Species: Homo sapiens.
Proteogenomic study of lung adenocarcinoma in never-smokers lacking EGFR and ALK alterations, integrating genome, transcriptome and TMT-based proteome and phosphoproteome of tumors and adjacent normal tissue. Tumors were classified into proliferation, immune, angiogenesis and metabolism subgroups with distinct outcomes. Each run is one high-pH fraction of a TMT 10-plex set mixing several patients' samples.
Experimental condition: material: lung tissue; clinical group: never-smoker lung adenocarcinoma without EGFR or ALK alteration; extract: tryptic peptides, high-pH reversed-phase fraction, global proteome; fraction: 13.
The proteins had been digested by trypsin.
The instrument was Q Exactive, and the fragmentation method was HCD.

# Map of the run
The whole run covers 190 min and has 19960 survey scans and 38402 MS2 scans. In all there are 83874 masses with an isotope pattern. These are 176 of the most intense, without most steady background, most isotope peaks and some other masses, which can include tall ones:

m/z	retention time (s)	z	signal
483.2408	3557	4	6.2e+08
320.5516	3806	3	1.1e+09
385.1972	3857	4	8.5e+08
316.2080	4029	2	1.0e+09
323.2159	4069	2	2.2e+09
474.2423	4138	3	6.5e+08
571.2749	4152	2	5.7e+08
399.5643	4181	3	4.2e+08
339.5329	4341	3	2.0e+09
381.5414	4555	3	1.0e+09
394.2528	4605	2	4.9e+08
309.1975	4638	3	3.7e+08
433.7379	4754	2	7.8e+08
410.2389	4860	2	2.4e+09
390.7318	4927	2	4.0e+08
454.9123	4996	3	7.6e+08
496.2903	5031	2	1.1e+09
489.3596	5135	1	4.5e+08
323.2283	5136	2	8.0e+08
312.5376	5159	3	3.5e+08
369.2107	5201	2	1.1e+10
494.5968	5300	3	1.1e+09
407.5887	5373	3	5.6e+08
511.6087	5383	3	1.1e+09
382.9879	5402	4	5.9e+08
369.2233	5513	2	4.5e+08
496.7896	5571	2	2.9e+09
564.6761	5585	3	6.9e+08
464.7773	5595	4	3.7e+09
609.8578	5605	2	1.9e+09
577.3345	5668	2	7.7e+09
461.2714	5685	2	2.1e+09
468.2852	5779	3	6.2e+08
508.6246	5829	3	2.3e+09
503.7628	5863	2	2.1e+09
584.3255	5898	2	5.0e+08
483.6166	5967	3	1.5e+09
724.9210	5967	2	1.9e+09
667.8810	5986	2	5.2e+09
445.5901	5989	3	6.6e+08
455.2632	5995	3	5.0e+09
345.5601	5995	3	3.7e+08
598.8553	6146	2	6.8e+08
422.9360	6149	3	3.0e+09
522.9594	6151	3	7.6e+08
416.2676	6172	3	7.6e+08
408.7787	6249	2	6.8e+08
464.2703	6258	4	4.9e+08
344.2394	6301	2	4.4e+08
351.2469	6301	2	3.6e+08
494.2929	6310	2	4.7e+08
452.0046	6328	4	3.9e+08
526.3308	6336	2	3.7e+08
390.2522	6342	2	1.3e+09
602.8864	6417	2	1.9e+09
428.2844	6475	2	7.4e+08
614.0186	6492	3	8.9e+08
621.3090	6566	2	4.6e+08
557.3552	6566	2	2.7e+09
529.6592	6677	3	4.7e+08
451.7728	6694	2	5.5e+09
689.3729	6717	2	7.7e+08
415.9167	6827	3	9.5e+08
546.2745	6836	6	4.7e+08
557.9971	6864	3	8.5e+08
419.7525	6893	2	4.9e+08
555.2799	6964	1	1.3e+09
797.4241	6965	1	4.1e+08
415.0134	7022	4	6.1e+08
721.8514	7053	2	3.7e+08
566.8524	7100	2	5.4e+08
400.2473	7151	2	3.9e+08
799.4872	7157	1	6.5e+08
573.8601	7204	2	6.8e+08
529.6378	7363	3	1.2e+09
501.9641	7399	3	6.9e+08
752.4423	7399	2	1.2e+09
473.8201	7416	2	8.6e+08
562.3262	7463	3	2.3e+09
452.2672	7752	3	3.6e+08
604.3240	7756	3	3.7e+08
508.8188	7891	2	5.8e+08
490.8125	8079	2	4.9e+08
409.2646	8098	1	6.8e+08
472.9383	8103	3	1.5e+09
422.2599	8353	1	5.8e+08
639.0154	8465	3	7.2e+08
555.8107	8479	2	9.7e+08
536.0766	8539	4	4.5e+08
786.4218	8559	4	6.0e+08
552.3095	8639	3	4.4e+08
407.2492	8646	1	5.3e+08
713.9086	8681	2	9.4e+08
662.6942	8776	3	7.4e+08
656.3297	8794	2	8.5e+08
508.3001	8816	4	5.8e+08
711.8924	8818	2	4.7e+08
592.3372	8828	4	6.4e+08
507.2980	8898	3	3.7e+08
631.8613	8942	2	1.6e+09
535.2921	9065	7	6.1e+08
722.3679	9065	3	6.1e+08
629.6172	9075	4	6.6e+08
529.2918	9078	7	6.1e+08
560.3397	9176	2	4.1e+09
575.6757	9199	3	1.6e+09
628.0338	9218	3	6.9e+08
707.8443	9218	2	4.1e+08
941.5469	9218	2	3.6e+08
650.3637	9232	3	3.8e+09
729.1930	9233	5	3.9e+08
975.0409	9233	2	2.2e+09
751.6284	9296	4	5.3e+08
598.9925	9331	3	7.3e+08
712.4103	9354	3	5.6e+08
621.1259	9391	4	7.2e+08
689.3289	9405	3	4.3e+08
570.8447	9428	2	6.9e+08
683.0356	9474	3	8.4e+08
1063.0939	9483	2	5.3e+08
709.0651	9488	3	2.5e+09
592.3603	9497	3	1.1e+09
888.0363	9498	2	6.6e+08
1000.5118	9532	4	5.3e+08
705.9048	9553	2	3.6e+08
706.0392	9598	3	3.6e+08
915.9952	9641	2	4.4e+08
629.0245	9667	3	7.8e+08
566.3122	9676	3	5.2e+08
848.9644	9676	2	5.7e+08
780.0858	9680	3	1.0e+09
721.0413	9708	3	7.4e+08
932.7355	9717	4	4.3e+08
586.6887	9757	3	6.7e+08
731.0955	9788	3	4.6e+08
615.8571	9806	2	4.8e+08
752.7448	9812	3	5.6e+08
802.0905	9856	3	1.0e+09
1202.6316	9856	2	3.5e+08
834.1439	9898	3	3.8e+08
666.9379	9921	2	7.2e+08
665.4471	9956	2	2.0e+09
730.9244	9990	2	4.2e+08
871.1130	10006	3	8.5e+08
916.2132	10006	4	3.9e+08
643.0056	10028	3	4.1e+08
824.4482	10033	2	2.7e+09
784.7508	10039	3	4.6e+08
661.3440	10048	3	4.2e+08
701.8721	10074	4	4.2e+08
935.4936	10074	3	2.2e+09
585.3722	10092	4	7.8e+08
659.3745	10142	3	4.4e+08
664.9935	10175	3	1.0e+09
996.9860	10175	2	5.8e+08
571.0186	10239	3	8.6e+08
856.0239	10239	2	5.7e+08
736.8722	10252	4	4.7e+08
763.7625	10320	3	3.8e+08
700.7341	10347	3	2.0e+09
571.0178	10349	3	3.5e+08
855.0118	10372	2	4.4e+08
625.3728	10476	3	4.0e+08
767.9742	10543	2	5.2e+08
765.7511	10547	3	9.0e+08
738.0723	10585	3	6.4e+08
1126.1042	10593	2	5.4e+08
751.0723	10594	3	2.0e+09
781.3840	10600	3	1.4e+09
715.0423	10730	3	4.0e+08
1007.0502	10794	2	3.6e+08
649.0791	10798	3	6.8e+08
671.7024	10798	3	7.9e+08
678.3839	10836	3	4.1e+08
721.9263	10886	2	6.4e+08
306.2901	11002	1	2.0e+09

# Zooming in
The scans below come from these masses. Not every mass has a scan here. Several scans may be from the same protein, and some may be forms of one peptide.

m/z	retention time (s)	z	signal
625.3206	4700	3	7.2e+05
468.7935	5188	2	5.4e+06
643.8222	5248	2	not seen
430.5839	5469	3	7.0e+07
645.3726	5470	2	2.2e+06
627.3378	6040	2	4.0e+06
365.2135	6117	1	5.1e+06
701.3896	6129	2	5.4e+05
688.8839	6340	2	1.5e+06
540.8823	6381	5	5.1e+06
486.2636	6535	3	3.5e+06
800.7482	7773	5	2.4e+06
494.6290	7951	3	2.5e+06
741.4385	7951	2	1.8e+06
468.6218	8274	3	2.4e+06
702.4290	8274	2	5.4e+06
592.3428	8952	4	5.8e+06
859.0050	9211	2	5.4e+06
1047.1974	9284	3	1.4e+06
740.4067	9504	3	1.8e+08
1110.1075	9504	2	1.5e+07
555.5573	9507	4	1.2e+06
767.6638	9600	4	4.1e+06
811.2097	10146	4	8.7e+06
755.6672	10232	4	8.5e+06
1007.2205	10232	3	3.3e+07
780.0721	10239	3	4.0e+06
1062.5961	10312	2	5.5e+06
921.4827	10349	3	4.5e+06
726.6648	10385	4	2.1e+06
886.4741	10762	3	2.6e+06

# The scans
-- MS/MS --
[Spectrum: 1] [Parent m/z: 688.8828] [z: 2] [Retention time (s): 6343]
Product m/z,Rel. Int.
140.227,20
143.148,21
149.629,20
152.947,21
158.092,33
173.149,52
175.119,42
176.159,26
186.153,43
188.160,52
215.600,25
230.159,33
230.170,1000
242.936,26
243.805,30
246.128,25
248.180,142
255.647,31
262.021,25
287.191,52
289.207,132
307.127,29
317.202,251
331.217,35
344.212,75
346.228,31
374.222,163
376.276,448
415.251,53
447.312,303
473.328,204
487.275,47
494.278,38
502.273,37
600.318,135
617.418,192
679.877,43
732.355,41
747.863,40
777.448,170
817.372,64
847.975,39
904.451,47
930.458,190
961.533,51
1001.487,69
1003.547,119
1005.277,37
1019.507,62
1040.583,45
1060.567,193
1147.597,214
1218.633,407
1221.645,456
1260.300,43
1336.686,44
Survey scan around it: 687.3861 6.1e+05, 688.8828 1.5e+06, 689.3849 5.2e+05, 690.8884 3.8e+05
Fragment assignments: 376.276 = y1 +K[+229.1629], 447.312 = y2 +A, 617.418 = y4 +GL, 777.448 = y5 +C[+57.0215], 1003.547 = y7 +PE, 502.273 = y7(2+), 1060.567 = y8 +G, 317.202 = b1 +[+229.1629]-S, 374.222 = b2 +G, 600.318 = b4 +PE, 817.372 = b6 +C[+57.0215]G, 930.458 = b7 +L, 1001.487 = b8 +A, 289.207 = a1, 346.228 = a2, 679.877 = prec-H2O(2+), 230.170 = whole tag
Interpretation: [+229.1629]-SGPEC[+57.0215]GLAK[+229.1629]
Chance of being right: 0.99

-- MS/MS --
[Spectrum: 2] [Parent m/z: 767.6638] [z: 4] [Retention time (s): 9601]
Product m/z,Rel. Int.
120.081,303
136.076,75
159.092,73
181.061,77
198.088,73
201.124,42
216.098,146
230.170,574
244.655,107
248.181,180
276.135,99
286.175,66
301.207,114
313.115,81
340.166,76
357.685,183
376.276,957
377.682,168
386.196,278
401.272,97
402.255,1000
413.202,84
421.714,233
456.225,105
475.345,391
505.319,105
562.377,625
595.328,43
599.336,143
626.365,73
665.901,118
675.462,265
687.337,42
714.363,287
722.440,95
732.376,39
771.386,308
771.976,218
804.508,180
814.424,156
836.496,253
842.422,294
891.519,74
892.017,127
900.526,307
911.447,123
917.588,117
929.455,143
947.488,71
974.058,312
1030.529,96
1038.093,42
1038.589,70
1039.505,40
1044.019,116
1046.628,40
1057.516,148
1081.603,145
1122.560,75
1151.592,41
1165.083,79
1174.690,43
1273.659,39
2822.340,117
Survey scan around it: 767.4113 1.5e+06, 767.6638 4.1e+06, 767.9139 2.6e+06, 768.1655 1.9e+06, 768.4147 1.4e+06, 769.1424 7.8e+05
Fragment assignments: 376.276 = y1 +K[+229.1629], 475.345 = y2 +V, 562.377 = y3 +S, 675.462 = y4 +L, 804.508 = y5 +E, 917.588 = y6 +L, 1046.628 = y7 +E, 1174.690 = y8 +Q, 665.901 = y9(2+) +R, 722.440 = y10(2+) +I, 771.976 = y11(2+) +V, 836.496 = y12(2+) +E, 900.526 = y13(2+) +Q, 974.058 = y14(2+) +F, 1038.093 = y15(2+) +Q, 1081.603 = y16(2+) +S, 301.207 = b1 +[+229.1629]-A, 891.519 = y13-H2O(2+), 892.017 = y13-NH3(2+), 599.336 = b4-CH4SO, 714.363 = b5-CH4SO, 771.386 = b6-CH4SO, 842.422 = b7-CH4SO, 929.455 = b8-CH4SO, 1057.516 = b9-CH4SO, 198.088 = internal SQ-H2O, 201.124 = internal LS, 216.098 = internal SQ, 276.135 = internal QF, 120.081 = imm(F), 230.170 = whole tag, 1038.589 = y15(2+)+i
Interpretation: [+229.1629]-AM[+15.9949]SQDGASQFQEVIRQELELSVK[+229.1629]
Chance of being right: 0.90

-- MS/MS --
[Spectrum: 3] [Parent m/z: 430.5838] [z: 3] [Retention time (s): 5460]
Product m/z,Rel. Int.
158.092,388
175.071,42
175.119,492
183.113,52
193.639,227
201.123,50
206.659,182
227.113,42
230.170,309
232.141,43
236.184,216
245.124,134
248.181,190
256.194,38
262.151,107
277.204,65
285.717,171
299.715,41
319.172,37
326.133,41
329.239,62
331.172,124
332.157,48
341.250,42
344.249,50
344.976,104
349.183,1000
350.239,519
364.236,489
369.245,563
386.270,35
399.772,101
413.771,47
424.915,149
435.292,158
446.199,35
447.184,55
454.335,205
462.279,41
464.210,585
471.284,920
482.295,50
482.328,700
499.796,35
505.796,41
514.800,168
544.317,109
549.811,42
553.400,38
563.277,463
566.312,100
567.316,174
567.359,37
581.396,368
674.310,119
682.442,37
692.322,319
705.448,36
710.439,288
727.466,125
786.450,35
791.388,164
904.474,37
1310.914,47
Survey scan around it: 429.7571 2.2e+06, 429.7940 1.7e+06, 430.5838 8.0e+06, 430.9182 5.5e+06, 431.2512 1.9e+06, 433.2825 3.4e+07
Fragment assignments: 175.119 = y1 +R, 262.151 = y2 +S, 349.183 = y3 +S, 464.210 = y4 +D, 563.277 = y5 +V, 692.322 = y6 +E, 791.388 = y7 +V, 904.474 = y8 +L, 386.270 = b1 +[+229.1629]-R, 193.639 = b1(2+), 299.715 = b3(2+) +LV, 727.466 = b4 +E, 364.236 = b4(2+), 413.771 = b5(2+) +V, 471.284 = b6(2+) +D, 514.800 = b7(2+) +S, 158.092 = y1-NH3, 245.124 = y2-NH3, 331.172 = y3-H2O, 332.157 = y3-NH3, 446.199 = y4-H2O, 447.184 = y4-NH3, 674.310 = y6-H2O, 482.328 = b2-NH3, 581.396 = b3-NH3, 710.439 = b4-NH3, 462.279 = b6-H2O(2+), 505.796 = b7-H2O(2+), 175.071 = internal SS, 230.170 = whole tag
Interpretation: [+229.1629]-RLVEVDSSR
Chance of being right: 0.99

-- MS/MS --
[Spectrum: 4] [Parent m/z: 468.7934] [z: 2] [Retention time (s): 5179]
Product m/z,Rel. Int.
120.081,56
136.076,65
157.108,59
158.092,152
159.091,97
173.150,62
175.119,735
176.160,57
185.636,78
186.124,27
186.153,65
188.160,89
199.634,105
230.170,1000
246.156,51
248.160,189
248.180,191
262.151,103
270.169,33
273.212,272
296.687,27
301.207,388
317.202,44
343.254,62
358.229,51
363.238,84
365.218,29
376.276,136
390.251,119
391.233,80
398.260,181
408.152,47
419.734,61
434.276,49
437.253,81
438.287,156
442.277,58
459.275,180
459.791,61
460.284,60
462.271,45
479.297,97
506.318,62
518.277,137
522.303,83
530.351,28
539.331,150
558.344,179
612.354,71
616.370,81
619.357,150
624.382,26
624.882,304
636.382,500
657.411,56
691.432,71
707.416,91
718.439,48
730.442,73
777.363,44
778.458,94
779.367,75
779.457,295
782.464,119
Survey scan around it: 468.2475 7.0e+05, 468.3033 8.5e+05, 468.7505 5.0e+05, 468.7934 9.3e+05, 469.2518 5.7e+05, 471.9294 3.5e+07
Fragment assignments: 175.119 = y1 +R, 246.156 = y2 +A, 442.277 = y4 +PV, 539.331 = y5 +P, 270.169 = y5(2+), 636.382 = y6 +P, 301.207 = b1 +[+229.1629]-A, 398.260 = b2 +P, 691.432 = b5 +PPV, 157.108 = y1-H2O, 158.092 = y1-NH3, 522.303 = y5-NH3, 619.357 = y6-NH3, 273.212 = a1, 459.791 = prec-H2O(2+), 460.284 = prec-NH3(2+), 365.218 = internal PPVA, 391.233 = internal PPPV, 462.271 = internal PPPVA, 230.170 = whole tag
Interpretation: [+229.1629]-APPPVAR
Chance of being right: 0.75
Alternatives: another sequence or form (0.25)

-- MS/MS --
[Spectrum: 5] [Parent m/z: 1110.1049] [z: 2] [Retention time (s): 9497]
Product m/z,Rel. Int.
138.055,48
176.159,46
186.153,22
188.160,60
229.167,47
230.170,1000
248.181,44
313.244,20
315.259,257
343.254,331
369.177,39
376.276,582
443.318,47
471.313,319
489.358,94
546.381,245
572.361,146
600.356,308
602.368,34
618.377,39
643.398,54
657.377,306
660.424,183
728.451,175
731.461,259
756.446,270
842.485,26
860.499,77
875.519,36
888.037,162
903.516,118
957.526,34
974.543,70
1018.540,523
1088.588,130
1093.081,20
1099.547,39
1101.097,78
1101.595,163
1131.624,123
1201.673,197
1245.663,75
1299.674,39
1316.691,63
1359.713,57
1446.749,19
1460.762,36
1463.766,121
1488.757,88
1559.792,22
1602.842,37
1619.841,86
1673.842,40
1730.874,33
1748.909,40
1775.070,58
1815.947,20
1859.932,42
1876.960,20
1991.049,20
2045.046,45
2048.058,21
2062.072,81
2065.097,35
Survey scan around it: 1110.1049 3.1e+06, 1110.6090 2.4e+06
Fragment assignments: 376.276 = y1 +K[+229.1629], 489.358 = y2 +I, 546.381 = y3 +G, 660.424 = y4 +N, 731.461 = y5 +A, 860.499 = y6 +E, 974.543 = y7 +N, 1088.588 = y8 +N, 1201.673 = y9 +I, 1316.691 = y10 +D, 1463.766 = y11 +F, 1748.909 = y14 +EGV, 1876.960 = y15 +Q, 343.254 = b1 +[+229.1629]-I, 471.313 = b2 +Q, 600.356 = b3 +E, 657.377 = b4 +G, 756.446 = b5 +V, 903.516 = b6 +F, 1018.540 = b7 +D, 1131.624 = b8 +I, 1245.663 = b9 +N, 1359.713 = b10 +N, 1488.757 = b11 +E, 1559.792 = b12 +A, 1673.842 = b13 +N, 643.398 = y4-NH3, 842.485 = y6-H2O, 957.526 = y7-NH3, 1299.674 = y10-NH3, 1446.749 = y11-NH3, 1602.842 = y13-NH3, 1859.932 = y15-NH3, 315.259 = a1, 443.318 = a2, 572.361 = a3, 728.451 = a5, 875.519 = a6, 1460.762 = a11, 1101.097 = prec-H2O(2+), 1101.595 = prec-NH3(2+), 230.170 = whole tag
Interpretation: [+229.1629]-IQEGVFDINNEANGIK[+229.1629]
Chance of being right: 0.99

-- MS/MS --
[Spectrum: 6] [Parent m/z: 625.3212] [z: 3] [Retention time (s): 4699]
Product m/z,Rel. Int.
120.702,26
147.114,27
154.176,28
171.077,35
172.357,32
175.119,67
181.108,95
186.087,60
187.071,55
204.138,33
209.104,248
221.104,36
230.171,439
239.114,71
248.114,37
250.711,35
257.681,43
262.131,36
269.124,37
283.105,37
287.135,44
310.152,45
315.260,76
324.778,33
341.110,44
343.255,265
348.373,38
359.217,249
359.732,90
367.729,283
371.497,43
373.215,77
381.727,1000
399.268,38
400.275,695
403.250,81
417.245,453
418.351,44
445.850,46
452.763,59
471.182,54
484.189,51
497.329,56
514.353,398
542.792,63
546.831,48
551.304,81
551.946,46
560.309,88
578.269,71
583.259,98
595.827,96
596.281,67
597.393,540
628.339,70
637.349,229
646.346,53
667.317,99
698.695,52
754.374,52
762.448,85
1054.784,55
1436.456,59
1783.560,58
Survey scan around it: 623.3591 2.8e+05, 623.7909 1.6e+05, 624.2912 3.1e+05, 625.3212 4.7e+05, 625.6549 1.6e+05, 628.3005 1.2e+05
Fragment assignments: 583.259 = y6, 343.255 = b1 +[+229.1629]-I, 400.275 = b2 +G, 497.329 = b3 +P, 762.448 = b5 +QH, 381.727 = b5(2+), 417.245 = b6(2+) +A, 452.763 = b7(2+) +A, 560.309 = b9(2+) +TN, 595.827 = b10(2+) +A, 646.346 = b11(2+) +T, 186.087 = y2-H2O, 187.071 = y2-NH3, 373.215 = b5-NH3(2+), 551.304 = b9-H2O(2+), 637.349 = b11-H2O(2+), 315.260 = a1, 181.108 = internal HA-CO, 209.104 = internal HA, 221.104 = internal TH-H2O, 239.114 = internal TH, 269.124 = internal ATN-H2O, 287.135 = internal ATN, 310.152 = internal ATH, 230.171 = whole tag
Interpretation: [+229.1629]-IGPQHAATNATHAGNQG
Chance of being right: 0.99

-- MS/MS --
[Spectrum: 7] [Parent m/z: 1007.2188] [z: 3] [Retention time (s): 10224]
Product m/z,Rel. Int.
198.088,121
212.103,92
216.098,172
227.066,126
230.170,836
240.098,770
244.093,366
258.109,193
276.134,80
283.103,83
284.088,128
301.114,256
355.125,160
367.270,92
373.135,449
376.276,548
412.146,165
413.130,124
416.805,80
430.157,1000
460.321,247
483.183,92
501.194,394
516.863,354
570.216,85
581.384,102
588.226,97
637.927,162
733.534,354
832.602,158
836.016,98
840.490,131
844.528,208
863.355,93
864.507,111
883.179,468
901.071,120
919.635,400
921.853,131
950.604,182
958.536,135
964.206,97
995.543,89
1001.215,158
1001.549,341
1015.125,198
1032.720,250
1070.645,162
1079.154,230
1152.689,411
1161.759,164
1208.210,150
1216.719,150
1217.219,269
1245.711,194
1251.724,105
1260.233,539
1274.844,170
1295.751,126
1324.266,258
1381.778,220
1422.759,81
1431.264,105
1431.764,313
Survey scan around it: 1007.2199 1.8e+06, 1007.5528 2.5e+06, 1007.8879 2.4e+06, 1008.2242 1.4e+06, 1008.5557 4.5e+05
Fragment assignments: 376.276 = y1 +K[+229.1629], 733.534 = y2 +K[+229.1629], 367.270 = y2(2+), 832.602 = y3 +V, 416.805 = y3(2+), 919.635 = y4 +S, 460.321 = y4(2+), 1032.720 = y5 +L, 516.863 = y5(2+), 1161.759 = y6 +E, 581.384 = y6(2+), 1274.844 = y7 +L, 637.927 = y7(2+), 844.528 = y10(2+) +RQE, 901.071 = y11(2+) +I, 950.604 = y12(2+) +V, 1015.125 = y13(2+) +E, 1079.154 = y14(2+) +Q, 1152.689 = y15(2+) +F, 1216.719 = y16(2+) +Q, 1260.233 = y17(2+) +S, 1295.751 = y18(2+) +A, 1324.266 = y19(2+) +G, 883.179 = y19(3+), 1381.778 = y20(2+) +D, 964.206 = y21(3+) +Q, 258.109 = b2 +[+42.0106]-SQ, 373.135 = b3 +D, 430.157 = b4 +G, 501.194 = b5 +A, 588.226 = b6 +S, 863.355 = b8 +QF, 836.016 = y10-NH3(2+), 1070.645 = y14-NH3(2+), 1208.210 = y16-NH3(2+), 1251.724 = y17-NH3(2+), 240.098 = b2-H2O, 355.125 = b3-H2O, 412.146 = b4-H2O, 413.130 = b4-NH3, 483.183 = b5-H2O, 570.216 = b6-H2O, 1001.215 = prec-H2O(3+), 1001.549 = prec-NH3(3+), 198.088 = internal SQ-H2O, 216.098 = internal SQ, 244.093 = internal QD, 276.134 = internal QF, 301.114 = internal QDG, 230.170 = whole tag, 1217.219 = y16(2+)+i
Interpretation: [+42.0106]-SQDGASQFQEVIRQELELSVK[+229.1629]K[+229.1629]
Chance of being right: 0.99

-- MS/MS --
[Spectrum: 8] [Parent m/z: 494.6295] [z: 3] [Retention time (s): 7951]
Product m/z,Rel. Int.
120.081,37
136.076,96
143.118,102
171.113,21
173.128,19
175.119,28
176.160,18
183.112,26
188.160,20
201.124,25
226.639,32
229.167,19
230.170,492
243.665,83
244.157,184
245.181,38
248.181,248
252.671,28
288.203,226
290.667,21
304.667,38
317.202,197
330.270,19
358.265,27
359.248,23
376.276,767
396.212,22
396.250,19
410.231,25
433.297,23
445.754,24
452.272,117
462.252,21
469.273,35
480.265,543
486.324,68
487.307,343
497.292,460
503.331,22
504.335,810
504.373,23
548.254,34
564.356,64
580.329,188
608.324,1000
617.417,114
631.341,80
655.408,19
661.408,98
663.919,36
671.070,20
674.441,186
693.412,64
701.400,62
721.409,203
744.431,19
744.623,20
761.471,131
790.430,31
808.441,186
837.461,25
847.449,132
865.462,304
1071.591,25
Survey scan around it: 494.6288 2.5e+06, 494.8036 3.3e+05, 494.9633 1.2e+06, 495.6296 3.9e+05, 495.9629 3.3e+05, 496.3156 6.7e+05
Fragment assignments: 376.276 = y1 +K[+229.1629], 504.335 = y2 +Q, 252.671 = y2(2+), 617.417 = y3 +L, 674.441 = y4 +G, 761.471 = y5 +S, 317.202 = b1 +[+229.1629]-S, 480.265 = b2 +Y, 608.324 = b3 +Q, 721.409 = b4 +L, 808.441 = b5 +S, 865.462 = b6 +G, 358.265 = y1-H2O, 359.248 = y1-NH3, 486.324 = y2-H2O, 487.307 = y2-NH3, 244.157 = y2-NH3(2+), 462.252 = b2-H2O, 790.430 = b5-H2O, 847.449 = b6-H2O, 452.272 = a2, 580.329 = a3, 693.412 = a4, 837.461 = a6, 143.118 = internal GL-CO, 171.113 = internal GL, 173.128 = internal LS-CO, 183.112 = internal LS-H2O, 201.124 = internal LS, 136.076 = imm(Y), 230.170 = whole tag
Interpretation: [+229.1629]-SYQLSGLQK[+229.1629]
Chance of being right: 0.99

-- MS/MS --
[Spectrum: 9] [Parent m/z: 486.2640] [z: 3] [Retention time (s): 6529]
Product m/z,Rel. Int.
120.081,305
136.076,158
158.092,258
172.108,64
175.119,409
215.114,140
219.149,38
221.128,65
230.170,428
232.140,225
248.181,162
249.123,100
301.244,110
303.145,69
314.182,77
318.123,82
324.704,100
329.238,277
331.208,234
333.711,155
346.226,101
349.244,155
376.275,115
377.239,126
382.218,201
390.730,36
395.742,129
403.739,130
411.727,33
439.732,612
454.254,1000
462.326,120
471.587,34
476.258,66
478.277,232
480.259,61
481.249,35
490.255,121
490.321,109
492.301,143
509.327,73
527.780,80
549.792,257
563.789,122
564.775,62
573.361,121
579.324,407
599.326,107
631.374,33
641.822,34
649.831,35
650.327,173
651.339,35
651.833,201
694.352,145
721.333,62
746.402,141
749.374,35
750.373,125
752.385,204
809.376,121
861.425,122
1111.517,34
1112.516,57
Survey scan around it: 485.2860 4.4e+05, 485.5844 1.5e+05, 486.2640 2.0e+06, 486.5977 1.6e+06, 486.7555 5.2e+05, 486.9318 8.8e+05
Fragment assignments: 175.119 = y1 +R, 232.140 = y2 +G, 331.208 = y3 +V, 478.277 = y4 +F, 579.324 = y5 +T, 694.352 = y6 +D, 809.376 = y7 +D, 564.775 = y9(2+) +YR, 329.238 = b1 +[+229.1629]-V, 492.301 = b2 +Y, 324.704 = b3(2+) +R, 382.218 = b4(2+) +D, 439.732 = b5(2+) +D, 490.255 = b6(2+) +T, 563.789 = b7(2+) +F, 158.092 = y1-NH3, 215.114 = y2-NH3, 314.182 = y3-NH3, 1111.517 = y9-NH3, 631.374 = b3-NH3, 746.402 = b4-NH3, 861.425 = b5-NH3, 481.249 = b6-H2O(2+), 301.244 = a1, 480.259 = prec-H2O(3+), 221.128 = internal TF-CO, 249.123 = internal TF, 120.081 = imm(F), 136.076 = imm(Y), 230.170 = whole tag
Interpretation: [+229.1629]-VYRDDTFVGR
Chance of being right: 0.99

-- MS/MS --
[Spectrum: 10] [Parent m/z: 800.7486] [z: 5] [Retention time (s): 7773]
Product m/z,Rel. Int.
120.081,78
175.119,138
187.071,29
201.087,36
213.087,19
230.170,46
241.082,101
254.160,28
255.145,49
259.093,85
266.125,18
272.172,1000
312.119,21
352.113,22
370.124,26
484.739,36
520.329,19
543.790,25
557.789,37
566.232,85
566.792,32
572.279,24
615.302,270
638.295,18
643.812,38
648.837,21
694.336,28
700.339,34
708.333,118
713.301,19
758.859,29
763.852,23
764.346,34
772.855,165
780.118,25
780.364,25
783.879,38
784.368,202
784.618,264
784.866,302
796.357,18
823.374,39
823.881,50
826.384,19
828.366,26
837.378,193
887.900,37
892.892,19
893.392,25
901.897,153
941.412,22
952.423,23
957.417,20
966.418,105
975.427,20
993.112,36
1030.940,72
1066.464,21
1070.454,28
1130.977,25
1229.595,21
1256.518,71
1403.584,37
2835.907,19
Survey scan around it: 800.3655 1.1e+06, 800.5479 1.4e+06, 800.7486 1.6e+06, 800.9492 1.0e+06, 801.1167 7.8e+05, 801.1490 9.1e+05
Fragment assignments: 175.119 = y1 +R, 272.172 = y2 +P, 572.279 = y5 +QGD, 700.339 = y6 +Q, 764.346 = y13(2+), 254.160 = y2-H2O, 255.145 = y2-NH3, 893.392 = y15-H2O(2+), 638.295 = b9-NH3(2+), 120.081 = imm(F), 230.170 = whole tag
Interpretation: [+229.1629]-SSVM[+15.9949]RENENGEEEEEEAEFGEEDLFHQQGDPR at M+2
Chance of being right: 0.50
Alternatives: [+229.1629]-SSVM[+15.9949]RENEN[+0.9840]GEEEEEEAEFGEEDLFHQQGDPR at M+1 (0.10); another sequence or form (0.40)
The 1 Da shift has two readings: isotope or deamidation.

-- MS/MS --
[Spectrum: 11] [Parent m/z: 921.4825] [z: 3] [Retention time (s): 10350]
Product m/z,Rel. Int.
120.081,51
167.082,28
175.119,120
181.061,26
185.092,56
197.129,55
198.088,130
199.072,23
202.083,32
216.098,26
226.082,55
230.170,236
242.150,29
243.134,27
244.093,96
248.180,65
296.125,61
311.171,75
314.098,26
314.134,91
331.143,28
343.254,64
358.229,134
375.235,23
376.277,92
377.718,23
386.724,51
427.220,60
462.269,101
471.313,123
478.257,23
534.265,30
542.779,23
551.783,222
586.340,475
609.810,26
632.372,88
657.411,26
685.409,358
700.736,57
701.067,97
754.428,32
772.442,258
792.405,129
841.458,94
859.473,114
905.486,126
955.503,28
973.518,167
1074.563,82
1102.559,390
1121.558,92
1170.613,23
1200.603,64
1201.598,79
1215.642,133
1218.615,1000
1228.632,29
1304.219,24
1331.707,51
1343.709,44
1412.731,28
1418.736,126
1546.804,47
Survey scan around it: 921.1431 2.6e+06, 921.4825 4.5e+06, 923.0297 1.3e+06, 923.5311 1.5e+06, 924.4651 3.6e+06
Fragment assignments: 175.119 = y1 +R, 375.235 = y3 +SL, 462.269 = y4 +S, 632.372 = y6 +GL, 792.405 = y7 +C[+57.0215], 905.486 = y8 +L, 1121.558 = y10 +SE, 1218.615 = y11 +P, 609.810 = y11(2+), 1331.707 = y12 +L, 1418.736 = y13 +S, 1546.804 = y14 +Q, 358.229 = b1 +[+229.1629]-Q, 471.313 = b2 +L, 586.340 = b3 +D, 685.409 = b4 +V, 772.442 = b5 +S, 859.473 = b6 +S, 973.518 = b7 +N, 1102.559 = b8 +E, 1215.642 = b9 +L, 1343.709 = b10 +Q, 1200.603 = y11-H2O, 1201.598 = y11-NH3, 754.428 = b5-H2O, 841.458 = b6-H2O, 955.503 = b7-H2O, 1412.731 = b11-H2O, 657.411 = a4, 1074.563 = a8, 167.082 = internal PS-H2O, 185.092 = internal PS, 198.088 = internal QS-H2O, 202.083 = internal SN, 216.098 = internal QS, 226.082 = internal NE-H2O, 242.150 = internal LQ, 243.134 = internal EL, 244.093 = internal NE, 296.125 = internal PSE-H2O, 314.134 = internal PSE, 331.143 = internal LC[+57.0215]G, 427.220 = internal LPSE, 230.170 = whole tag
Interpretation: [+229.1629]-QLDVSSNELQSLPSELC[+57.0215]GLSSLR at M+1
Chance of being right: 0.99

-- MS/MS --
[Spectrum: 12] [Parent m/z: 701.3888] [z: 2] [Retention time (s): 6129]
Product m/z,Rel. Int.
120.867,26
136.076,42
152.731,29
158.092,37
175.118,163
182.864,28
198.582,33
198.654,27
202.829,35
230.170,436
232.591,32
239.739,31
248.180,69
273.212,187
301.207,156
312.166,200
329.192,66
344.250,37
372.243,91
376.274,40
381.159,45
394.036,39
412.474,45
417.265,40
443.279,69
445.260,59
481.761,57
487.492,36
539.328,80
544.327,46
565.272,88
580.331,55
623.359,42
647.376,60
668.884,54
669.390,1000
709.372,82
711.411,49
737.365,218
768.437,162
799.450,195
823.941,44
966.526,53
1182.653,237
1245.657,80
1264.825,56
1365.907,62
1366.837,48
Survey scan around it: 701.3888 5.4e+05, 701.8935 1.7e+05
Fragment assignments: 175.118 = y1 +R, 329.192 = y3 +PG, 539.328 = y5 +PL, 711.411 = y7 +AT, 301.207 = b1 +[+229.1629]-A, 372.243 = b2 +A, 443.279 = b3 +A, 544.327 = b4 +T, 158.092 = y1-NH3, 312.166 = y3-NH3, 799.450 = b7-CH4SO, 273.212 = a1, 344.250 = a2, 669.390 = prec-CH4SO(2+), 230.170 = whole tag
Interpretation: [+229.1629]-AAATM[+15.9949]ATPLPGR
Chance of being right: 0.99

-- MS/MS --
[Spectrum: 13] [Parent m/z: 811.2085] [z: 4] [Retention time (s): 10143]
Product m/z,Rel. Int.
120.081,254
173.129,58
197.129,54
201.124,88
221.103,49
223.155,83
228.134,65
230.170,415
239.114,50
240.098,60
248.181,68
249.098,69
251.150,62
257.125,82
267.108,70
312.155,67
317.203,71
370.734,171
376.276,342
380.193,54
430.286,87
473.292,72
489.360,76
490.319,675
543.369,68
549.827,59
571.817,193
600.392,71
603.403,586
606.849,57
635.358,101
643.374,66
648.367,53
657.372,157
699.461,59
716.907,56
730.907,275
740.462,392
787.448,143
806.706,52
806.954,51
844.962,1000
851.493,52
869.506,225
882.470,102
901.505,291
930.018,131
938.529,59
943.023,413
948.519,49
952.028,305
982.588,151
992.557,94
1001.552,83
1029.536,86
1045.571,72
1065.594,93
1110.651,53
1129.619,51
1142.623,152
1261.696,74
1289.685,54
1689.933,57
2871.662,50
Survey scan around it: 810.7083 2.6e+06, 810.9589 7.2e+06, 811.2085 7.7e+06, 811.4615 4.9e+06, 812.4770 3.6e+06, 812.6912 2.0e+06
Fragment assignments: 376.276 = y1 +K[+229.1629], 490.319 = y2 +N, 603.403 = y3 +L, 740.462 = y4 +H, 370.734 = y4(2+), 869.506 = y5 +E, 982.588 = y6 +I, 1110.651 = y7 +Q, 317.203 = b1 +[+229.1629]-S, 430.286 = b2 +L, 543.369 = b3 +I, 600.392 = b4 +G, 699.461 = b5 +V, 549.827 = b8(2+) +RNE, 606.849 = b9(2+) +N, 657.372 = b10(2+) +T, 730.907 = b11(2+) +F, 787.448 = b12(2+) +L, 844.962 = b13(2+) +D, 901.505 = b14(2+) +L, 952.028 = b15(2+) +T, 1065.594 = b17(2+) +VQ, 1129.619 = b18(2+) +Q, 473.292 = y2-NH3, 851.493 = y5-H2O, 648.367 = b10-H2O(2+), 943.023 = b15-H2O(2+), 992.557 = b16-H2O(2+), 173.129 = internal TV-CO, 201.124 = internal TV, 223.155 = internal HL-CO, 228.134 = internal VQ, 239.114 = internal EH-CO, 249.098 = internal EH-H2O, 251.150 = internal HL, 257.125 = internal QQ, 267.108 = internal EH, 380.193 = internal IEH, 120.081 = imm(F), 230.170 = whole tag
Interpretation: [+229.1629]-SLIGVRNENTFLDLTVQQIEHLNK[+229.1629] at M+2
Chance of being right: 0.99

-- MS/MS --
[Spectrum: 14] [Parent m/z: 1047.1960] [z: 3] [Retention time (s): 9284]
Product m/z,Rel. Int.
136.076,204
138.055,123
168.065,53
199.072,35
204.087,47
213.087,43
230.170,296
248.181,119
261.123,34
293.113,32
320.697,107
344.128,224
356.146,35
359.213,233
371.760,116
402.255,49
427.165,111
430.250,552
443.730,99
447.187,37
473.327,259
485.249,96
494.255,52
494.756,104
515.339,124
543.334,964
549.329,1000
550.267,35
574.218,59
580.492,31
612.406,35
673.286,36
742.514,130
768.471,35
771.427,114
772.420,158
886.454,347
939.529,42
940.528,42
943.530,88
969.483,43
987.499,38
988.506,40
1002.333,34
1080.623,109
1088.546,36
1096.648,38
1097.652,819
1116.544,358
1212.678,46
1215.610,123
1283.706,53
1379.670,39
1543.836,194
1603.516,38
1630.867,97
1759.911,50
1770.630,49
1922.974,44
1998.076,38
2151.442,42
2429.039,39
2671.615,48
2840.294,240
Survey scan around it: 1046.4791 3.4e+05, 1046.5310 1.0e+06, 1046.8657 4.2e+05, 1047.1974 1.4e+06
Fragment assignments: 473.327 = y2 +PK[+229.1629], 742.514 = y4 +IR, 371.760 = y4(2+), 1097.652 = y7 +PEE, 549.329 = y7(2+), 1212.678 = y8 +D, 1283.706 = y9 +A, 1543.836 = y11 +PY, 772.420 = y11(2+), 1630.867 = y12 +S, 1759.911 = y13 +E, 1922.974 = y14 +Y, 359.213 = b1 +[+229.1629]-E, 430.250 = b2 +A, 543.334 = b3 +L, 771.427 = b5 +PM, 886.454 = b6 +D, 987.499 = b7 +T, 1116.544 = b8 +E, 1215.610 = b9 +V, 612.406 = y3-NH3, 1080.623 = y7-NH3, 969.483 = b7-H2O, 402.255 = a2, 515.339 = a3, 1088.546 = a8, 213.087 = internal DP, 261.123 = internal PY, 293.113 = internal YE, 344.128 = internal PMD, 356.146 = internal PEE, 447.187 = internal PYAD, 574.218 = internal PMDTE, 673.286 = internal PMDTEV, 136.076 = imm(Y), 230.170 = whole tag, 988.506 = b7+i
Interpretation: [+229.1629]-EALPMDTEVYESPYADPEEIRPK[+229.1629] at M+2
Chance of being right: 0.99

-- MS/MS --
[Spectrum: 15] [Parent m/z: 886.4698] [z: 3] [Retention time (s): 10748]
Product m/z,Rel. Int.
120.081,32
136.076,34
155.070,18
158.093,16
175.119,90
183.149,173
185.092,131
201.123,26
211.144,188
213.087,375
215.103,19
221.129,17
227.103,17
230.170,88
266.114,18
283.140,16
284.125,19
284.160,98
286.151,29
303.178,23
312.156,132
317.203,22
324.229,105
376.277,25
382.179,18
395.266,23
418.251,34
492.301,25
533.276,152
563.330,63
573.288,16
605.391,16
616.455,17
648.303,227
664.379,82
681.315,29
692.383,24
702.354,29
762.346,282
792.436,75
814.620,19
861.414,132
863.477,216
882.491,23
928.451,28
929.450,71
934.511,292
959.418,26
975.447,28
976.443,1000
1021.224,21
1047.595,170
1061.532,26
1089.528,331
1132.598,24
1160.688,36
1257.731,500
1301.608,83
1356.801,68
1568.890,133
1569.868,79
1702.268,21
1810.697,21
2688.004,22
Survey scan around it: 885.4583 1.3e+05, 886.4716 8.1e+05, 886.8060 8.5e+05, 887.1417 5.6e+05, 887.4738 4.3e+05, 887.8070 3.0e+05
Fragment assignments: 175.119 = y1 +R, 303.178 = y2 +Q, 563.330 = y4 +FI, 664.379 = y5 +T, 792.436 = y6 +Q, 863.477 = y7 +A, 934.511 = y8 +A, 1047.595 = y9 +L, 1160.688 = y10 +L, 1257.731 = y11 +P, 1356.801 = y12 +V, 1568.890 = y14 +PD, 317.203 = b1 +[+229.1629]-S, 418.251 = b2 +T, 533.276 = b3 +D, 648.303 = b4 +D, 762.346 = b5 +N, 861.414 = b6 +V, 976.443 = b7 +D, 1089.528 = b8 +I, 1301.608 = b10 +PD, 158.093 = y1-NH3, 286.151 = y2-NH3, 959.418 = b7-NH3, 1061.532 = a8, 183.149 = internal IP-CO, 185.092 = internal PD-CO, 211.144 = internal IP, 213.087 = internal PD, 215.103 = internal VD, 312.156 = internal PDV, 324.229 = internal PLL, 395.266 = internal PLLA, 120.081 = imm(F), 230.170 = whole tag
Interpretation: [+229.1629]-STDDNVDIPDVPLLAAQTFIQR
Chance of being right: 0.99

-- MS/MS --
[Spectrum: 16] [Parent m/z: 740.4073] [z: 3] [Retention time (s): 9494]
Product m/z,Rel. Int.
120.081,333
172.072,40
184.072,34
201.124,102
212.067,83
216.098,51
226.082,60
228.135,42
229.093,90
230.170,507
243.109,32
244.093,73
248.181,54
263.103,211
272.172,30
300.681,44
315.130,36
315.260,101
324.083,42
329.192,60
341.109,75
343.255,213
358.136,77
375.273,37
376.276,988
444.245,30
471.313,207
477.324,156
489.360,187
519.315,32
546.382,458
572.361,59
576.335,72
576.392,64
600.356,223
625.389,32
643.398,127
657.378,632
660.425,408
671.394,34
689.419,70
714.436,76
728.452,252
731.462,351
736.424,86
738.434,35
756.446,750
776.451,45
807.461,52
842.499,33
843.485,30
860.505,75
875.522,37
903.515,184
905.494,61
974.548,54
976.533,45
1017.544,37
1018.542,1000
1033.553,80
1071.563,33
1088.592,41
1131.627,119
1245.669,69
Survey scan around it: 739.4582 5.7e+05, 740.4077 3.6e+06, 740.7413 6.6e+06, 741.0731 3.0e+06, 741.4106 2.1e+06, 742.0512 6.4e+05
Same neutral mass as scan 5, at another charge and at about the same time. Shared peaks include that scan's y1, y2, y3, y4, y5, y6, y7 and y8.
Fragment assignments: 376.276 = y1 +K[+229.1629], 489.360 = y2 +I, 546.382 = y3 +G, 660.425 = y4 +N, 731.462 = y5 +A, 860.505 = y6 +E, 974.548 = y7 +N, 1088.592 = y8 +N, 343.255 = b1 +[+229.1629]-I, 471.313 = b2 +Q, 600.356 = b3 +E, 657.378 = b4 +G, 756.446 = b5 +V, 903.515 = b6 +F, 1018.542 = b7 +D, 1131.627 = b8 +I, 1245.669 = b9 +N, 643.398 = y4-NH3, 714.436 = y5-NH3, 842.499 = y6-H2O, 843.485 = y6-NH3, 1071.563 = y8-NH3, 738.434 = b5-H2O, 315.260 = a1, 572.361 = a3, 728.452 = a5, 875.522 = a6, 172.072 = internal NG, 216.098 = internal NE-CO, 226.082 = internal NE-H2O, 228.135 = internal IN, 229.093 = internal NN, 243.109 = internal ANG, 244.093 = internal NE, 263.103 = internal FD, 315.130 = internal QEG, 358.136 = internal NNE, 120.081 = imm(F), 230.170 = whole tag
Interpretation: [+229.1629]-IQEGVFDINNEANGIK[+229.1629]
Chance of being right: 0.99

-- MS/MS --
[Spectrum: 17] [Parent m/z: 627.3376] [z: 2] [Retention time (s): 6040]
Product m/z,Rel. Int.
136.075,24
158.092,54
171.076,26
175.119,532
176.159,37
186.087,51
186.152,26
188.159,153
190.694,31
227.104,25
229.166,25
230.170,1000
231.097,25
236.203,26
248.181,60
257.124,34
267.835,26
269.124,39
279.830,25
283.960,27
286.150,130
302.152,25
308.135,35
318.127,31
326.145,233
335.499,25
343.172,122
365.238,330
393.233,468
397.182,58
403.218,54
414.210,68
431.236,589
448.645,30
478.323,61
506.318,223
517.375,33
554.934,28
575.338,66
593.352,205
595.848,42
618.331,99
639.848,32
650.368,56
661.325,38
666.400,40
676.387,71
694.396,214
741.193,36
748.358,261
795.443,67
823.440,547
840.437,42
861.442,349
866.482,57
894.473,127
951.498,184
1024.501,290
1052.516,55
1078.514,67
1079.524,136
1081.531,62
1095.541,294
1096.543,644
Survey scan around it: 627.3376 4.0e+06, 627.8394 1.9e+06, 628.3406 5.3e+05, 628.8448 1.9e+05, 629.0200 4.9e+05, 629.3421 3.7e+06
Fragment assignments: 175.119 = y1 +R, 431.236 = y4 +AGQ, 661.325 = y6 +TE, 748.358 = y7 +S, 861.442 = y8 +L, 393.233 = b1 +[+229.1629]-Y, 506.318 = b2 +L, 593.352 = b3 +S, 694.396 = b4 +T, 823.440 = b5 +E, 894.473 = b6 +A, 951.498 = b7 +G, 158.092 = y1-NH3, 286.150 = y2-NH3, 343.172 = y3-NH3, 414.210 = y4-NH3, 575.338 = b3-H2O, 676.387 = b4-H2O, 365.238 = a1, 478.323 = a2, 666.400 = a4, 795.443 = a5, 866.482 = a6, 618.331 = prec-H2O(2+), 186.087 = internal GQ, 231.097 = internal TE, 257.124 = internal AGQ, 318.127 = internal STE, 136.075 = imm(Y), 230.170 = whole tag
Interpretation: [+229.1629]-YLSTEAGQR
Chance of being right: 0.99

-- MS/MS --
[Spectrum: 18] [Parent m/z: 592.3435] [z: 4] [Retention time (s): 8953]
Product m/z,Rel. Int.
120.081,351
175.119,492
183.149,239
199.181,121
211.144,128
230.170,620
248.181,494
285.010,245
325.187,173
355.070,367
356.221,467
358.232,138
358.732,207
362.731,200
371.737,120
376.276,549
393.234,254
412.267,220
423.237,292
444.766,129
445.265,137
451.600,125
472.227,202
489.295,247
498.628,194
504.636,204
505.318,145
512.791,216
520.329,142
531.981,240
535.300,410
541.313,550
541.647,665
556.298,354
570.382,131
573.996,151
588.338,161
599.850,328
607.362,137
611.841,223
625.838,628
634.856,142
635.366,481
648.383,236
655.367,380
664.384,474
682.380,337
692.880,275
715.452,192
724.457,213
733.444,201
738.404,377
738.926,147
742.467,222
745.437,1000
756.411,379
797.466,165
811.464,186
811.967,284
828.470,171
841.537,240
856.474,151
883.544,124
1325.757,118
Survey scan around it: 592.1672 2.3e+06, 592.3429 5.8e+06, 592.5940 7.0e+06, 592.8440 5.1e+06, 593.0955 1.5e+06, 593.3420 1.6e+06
Fragment assignments: 175.119 = y1 +R, 535.300 = y4 +NFV, 648.383 = y5 +L, 745.437 = y6 +P, 1325.757 = y11, 828.470 = y14(2+) +SSR, 356.221 = b4(2+), 423.237 = b9(3+), 498.628 = b11(3+) +LL, 811.464 = b12(2+) +Q, 541.313 = b12(3+), 856.474 = y7-NH3, 512.791 = b7-NH3(2+), 625.838 = b9-NH3(2+), 682.380 = b10-NH3(2+), 738.926 = b11-NH3(2+), 325.187 = internal PLN, 120.081 = imm(F), 230.170 = whole tag, 541.647 = b12(3+)+i, 811.967 = b12(2+)+i
Interpretation: [+229.1629]-IRPDSSRPELLQPLNFVR
Chance of being right: 0.90

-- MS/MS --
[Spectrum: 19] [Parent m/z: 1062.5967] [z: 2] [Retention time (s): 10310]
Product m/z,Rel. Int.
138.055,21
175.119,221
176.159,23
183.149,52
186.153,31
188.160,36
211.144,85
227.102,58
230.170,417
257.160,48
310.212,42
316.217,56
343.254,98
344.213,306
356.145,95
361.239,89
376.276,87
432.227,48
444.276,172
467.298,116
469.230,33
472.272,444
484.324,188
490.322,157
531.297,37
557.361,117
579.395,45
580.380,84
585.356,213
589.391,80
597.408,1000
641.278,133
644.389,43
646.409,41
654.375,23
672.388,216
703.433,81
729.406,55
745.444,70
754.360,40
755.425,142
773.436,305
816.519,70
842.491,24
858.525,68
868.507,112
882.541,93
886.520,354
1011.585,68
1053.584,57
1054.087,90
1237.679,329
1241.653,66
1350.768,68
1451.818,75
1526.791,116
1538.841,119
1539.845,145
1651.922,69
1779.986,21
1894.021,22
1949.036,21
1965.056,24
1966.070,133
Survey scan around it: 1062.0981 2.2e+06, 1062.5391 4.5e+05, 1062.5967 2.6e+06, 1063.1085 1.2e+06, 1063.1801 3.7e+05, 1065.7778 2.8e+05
Fragment assignments: 175.119 = y1 +R, 484.324 = y4 +PLV, 597.408 = y5 +L, 882.541 = y8 +LGD, 1011.585 = y9 +E, 1237.679 = y11 +PE, 1350.768 = y12 +L, 1451.818 = y13 +T, 1538.841 = y14 +S, 1651.922 = y15 +L, 1779.986 = y16 +Q, 344.213 = b1 +[+229.1629]-N, 472.272 = b2 +Q, 585.356 = b3 +L, 672.388 = b4 +S, 773.436 = b5 +T, 886.520 = b6 +L, 1241.653 = b9 +PEE, 1526.791 = b12 +LGD, 257.160 = y2-NH3, 467.298 = y4-NH3, 580.380 = y5-NH3, 654.375 = b4-H2O, 755.425 = b5-H2O, 868.507 = b6-H2O, 316.217 = a1, 444.276 = a2, 557.361 = a3, 644.389 = a4, 745.444 = a5, 858.525 = a6, 1053.584 = prec-NH3(2+), 183.149 = internal LP-CO, 211.144 = internal LP, 227.102 = internal PE, 310.212 = internal PLV, 356.145 = internal PEE, 469.230 = internal LPEE, 641.278 = internal PEELGD, 230.170 = whole tag, 1054.087 = prec-NH3(2+)+i, 1539.845 = y14+i
Interpretation: [+229.1629]-NQLSTLPEELGDLPLVR at M+1
Chance of being right: 0.99

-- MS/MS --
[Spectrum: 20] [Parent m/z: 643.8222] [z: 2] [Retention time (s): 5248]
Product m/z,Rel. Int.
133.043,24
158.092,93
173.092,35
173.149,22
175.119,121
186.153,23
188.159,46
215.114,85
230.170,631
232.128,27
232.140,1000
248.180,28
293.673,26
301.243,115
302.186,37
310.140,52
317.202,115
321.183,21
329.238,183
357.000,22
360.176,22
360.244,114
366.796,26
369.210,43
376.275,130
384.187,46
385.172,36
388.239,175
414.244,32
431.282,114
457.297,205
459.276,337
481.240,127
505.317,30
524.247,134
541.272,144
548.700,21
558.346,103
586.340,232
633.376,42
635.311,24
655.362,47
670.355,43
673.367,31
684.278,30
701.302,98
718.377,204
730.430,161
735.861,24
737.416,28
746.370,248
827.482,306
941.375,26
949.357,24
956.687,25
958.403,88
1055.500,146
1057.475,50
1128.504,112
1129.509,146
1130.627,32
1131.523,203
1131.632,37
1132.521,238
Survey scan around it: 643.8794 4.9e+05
Fragment assignments: 175.119 = y1 +R, 232.140 = y2 +G, 541.272 = y5 +PPD, 701.302 = y6 +C[+57.0215], 958.403 = y8 +QE, 329.238 = b1 +[+229.1629]-V, 457.297 = b2 +Q, 586.340 = b3 +E, 746.370 = b4 +C[+57.0215], 1055.500 = b7 +PPD, 158.092 = y1-NH3, 215.114 = y2-NH3, 524.247 = y5-NH3, 684.278 = y6-NH3, 941.375 = y8-NH3, 301.243 = a1, 558.346 = a3, 718.377 = a4, 635.311 = prec-NH3(2+), 310.140 = internal PPD, 133.043 = imm(C(cam)), 230.170 = whole tag
Interpretation: [+229.1629]-VQEC[+57.0215]PPDGR
Chance of being right: 0.99

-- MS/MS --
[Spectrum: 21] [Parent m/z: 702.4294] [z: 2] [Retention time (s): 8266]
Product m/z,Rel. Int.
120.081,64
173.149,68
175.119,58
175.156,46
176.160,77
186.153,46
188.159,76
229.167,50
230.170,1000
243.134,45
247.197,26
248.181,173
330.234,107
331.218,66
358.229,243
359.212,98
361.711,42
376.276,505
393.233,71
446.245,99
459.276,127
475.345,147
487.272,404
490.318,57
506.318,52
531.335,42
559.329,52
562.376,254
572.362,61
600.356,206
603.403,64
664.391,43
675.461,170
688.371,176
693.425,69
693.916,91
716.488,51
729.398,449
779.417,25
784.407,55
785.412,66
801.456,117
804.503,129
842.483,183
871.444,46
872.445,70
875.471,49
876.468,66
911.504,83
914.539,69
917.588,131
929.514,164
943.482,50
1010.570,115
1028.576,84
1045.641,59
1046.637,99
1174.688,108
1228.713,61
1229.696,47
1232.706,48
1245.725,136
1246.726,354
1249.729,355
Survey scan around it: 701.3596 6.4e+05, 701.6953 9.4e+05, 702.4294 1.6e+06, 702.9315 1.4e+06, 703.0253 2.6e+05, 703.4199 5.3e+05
Compared with scan 2, the neutral mass is about 1663.78 Da lighter. Shared peaks include that scan's y1, y2, y3, y4, y5, y6 and y7.
Fragment assignments: 376.276 = y1 +K[+229.1629], 475.345 = y2 +V, 562.376 = y3 +S, 675.461 = y4 +L, 804.503 = y5 +E, 917.588 = y6 +L, 1046.637 = y7 +E, 358.229 = b1 +[+229.1629]-Q, 487.272 = b2 +E, 600.356 = b3 +L, 729.398 = b4 +E, 842.483 = b5 +L, 929.514 = b6 +S, 1028.576 = b7 +V, 911.504 = b6-H2O, 1010.570 = b7-H2O, 330.234 = a1, 459.276 = a2, 572.362 = a3, 693.425 = prec-H2O(2+), 693.916 = prec-NH3(2+), 243.134 = internal EL, 230.170 = whole tag
Interpretation: [+229.1629]-QELELSVK[+229.1629]
Chance of being right: 0.99

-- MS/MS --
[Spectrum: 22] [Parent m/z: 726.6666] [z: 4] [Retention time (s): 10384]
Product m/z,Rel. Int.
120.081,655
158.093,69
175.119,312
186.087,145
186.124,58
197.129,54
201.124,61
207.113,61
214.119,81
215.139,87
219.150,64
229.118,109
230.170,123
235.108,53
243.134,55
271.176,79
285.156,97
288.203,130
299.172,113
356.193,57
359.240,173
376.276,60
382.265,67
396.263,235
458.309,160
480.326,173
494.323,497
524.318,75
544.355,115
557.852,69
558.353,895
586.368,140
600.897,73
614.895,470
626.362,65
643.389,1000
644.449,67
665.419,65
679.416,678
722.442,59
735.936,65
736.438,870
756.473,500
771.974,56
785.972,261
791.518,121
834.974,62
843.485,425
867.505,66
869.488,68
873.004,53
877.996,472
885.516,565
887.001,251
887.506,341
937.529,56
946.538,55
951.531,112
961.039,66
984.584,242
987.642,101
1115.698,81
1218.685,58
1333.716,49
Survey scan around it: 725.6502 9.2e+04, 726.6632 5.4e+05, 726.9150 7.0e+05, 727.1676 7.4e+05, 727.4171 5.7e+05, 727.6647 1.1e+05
Fragment assignments: 175.119 = y1 +R, 288.203 = y2 +L, 359.240 = y3 +A, 458.309 = y4 +V, 586.368 = y5 +Q, 643.389 = y6 +G, 756.473 = y7 +L, 885.516 = y8 +E, 984.584 = y9 +V, 1218.685 = y11 +SF, 1333.716 = y12 +D, 644.449 = b2 +[+229.1629]-GK[+229.1629], 791.518 = b3 +F, 396.263 = b3(2+), 987.642 = b5 +PV, 494.323 = b5(2+), 1115.698 = b6 +Q, 558.353 = b6(2+), 614.895 = b7(2+) +L, 679.416 = b8(2+) +E, 736.438 = b9(2+) +N, 785.972 = b10(2+) +V, 843.485 = b11(2+) +D, 887.001 = b12(2+) +S, 158.093 = y1-NH3, 271.176 = y2-NH3, 626.362 = y6-NH3, 867.505 = y8-H2O, 834.974 = b11-NH3(2+), 877.996 = b12-H2O(2+), 951.531 = b13-H2O(2+), 186.087 = internal GQ, 186.124 = internal NV-CO, 197.129 = internal PV, 201.124 = internal VE-CO, 207.113 = internal SF-CO, 214.119 = internal NV, 215.139 = internal LE-CO, 229.118 = internal VE, 235.108 = internal SF, 243.134 = internal LE, 285.156 = internal GQV, 299.172 = internal LGQ, 356.193 = internal GQVA, 120.081 = imm(F), 230.170 = whole tag, 887.506 = b12(2+)+i
Interpretation: [+229.1629]-GK[+229.1629]FPVQLENVDSFVELGQVALR
Chance of being right: 0.99

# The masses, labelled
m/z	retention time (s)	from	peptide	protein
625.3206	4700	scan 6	[+229.1629]-IGPQHAATNATHAGNQG	RAB2A
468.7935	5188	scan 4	[+229.1629]-APPPVAR (uncertain)	NHSL3, if the peptide is right
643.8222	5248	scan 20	[+229.1629]-VQEC[+57.0215]PPDGR	ADAMTSL2
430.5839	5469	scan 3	[+229.1629]-RLVEVDSSR	LMNB2
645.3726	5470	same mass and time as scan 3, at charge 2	[+229.1629]-RLVEVDSSR	LMNB2
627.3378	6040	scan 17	[+229.1629]-YLSTEAGQR	LRCH4
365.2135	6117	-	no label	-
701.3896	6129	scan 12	[+229.1629]-AAATM[+15.9949]ATPLPGR	LMNB2
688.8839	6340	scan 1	[+229.1629]-SGPEC[+57.0215]GLAK[+229.1629]	ADAMTSL2
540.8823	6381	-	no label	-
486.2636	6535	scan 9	[+229.1629]-VYRDDTFVGR	NHSL3
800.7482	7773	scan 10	[+229.1629]-SSVM[+15.9949]RENENGEEEEEEAEFGEEDLFHQQGDPR at M+2 (only a guess)	LMNB2, if the peptide is right
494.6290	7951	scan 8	[+229.1629]-SYQLSGLQK[+229.1629]	LMNB2
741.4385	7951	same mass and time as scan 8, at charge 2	[+229.1629]-SYQLSGLQK[+229.1629]	LMNB2
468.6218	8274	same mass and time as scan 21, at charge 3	[+229.1629]-QELELSVK[+229.1629]	UGP2
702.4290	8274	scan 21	[+229.1629]-QELELSVK[+229.1629]	UGP2
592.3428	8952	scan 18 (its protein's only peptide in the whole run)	[+229.1629]-IRPDSSRPELLQPLNFVR	GLT8D2 (rests on one peptide)
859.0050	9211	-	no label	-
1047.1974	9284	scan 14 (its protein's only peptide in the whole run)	[+229.1629]-EALPMDTEVYESPYADPEEIRPK[+229.1629] at M+2	SYK (rests on one peptide)
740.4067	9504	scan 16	[+229.1629]-IQEGVFDINNEANGIK[+229.1629]	RAB2A
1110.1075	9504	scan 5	[+229.1629]-IQEGVFDINNEANGIK[+229.1629]	RAB2A
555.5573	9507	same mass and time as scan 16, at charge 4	[+229.1629]-IQEGVFDINNEANGIK[+229.1629]	RAB2A
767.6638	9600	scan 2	[+229.1629]-AM[+15.9949]SQDGASQFQEVIRQELELSVK[+229.1629]	UGP2
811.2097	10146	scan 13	[+229.1629]-SLIGVRNENTFLDLTVQQIEHLNK[+229.1629] at M+2	UGP2
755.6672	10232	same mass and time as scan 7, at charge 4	[+42.0106]-SQDGASQFQEVIRQELELSVK[+229.1629]K[+229.1629]	UGP2
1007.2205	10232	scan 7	[+42.0106]-SQDGASQFQEVIRQELELSVK[+229.1629]K[+229.1629]	UGP2
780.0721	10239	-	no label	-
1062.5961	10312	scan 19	[+229.1629]-NQLSTLPEELGDLPLVR at M+1	LRCH4
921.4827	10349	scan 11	[+229.1629]-QLDVSSNELQSLPSELC[+57.0215]GLSSLR at M+1	LRCH4
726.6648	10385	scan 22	[+229.1629]-GK[+229.1629]FPVQLENVDSFVELGQVALR	NCSTN
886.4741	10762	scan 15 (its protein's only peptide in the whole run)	[+229.1629]-STDDNVDIPDVPLLAAQTFIQR	DENND3 (rests on one peptide)

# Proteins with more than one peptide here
- Scans 1 and 20: 2 peptides of ADAMTS-like protein 2 (ADAMTSL2, Q86TH1). These scans cover residues 102-110 and 833-841 of its 951 residues.
- Scans 2, 7, 13 and 21: 4 peptides of UTP--glucose-1-phosphate uridylyltransferase (UGP2, Q16851). These scans cover residues 11-34 and 128-151 of its 508 residues.
- Scans 3, 8 and 12: 3 peptides of Lamin-B2 (LMNB2, Q03252). These scans cover residues 17-28, 240-248 and 318-326 of its 620 residues. Scan 10 may belong here too.
- Scans 5, 6 and 16: 2 peptides of Ras-related protein Rab-2A (RAB2A, P61019). These scans cover residues 171-203 of its 212 residues.
- Scans 11, 17 and 19: 3 peptides of Leucine-rich repeat and calponin homology domain-containing protein 4 (LRCH4, O75427). These scans cover residues 163-185, 192-208 and 257-265 of its 683 residues.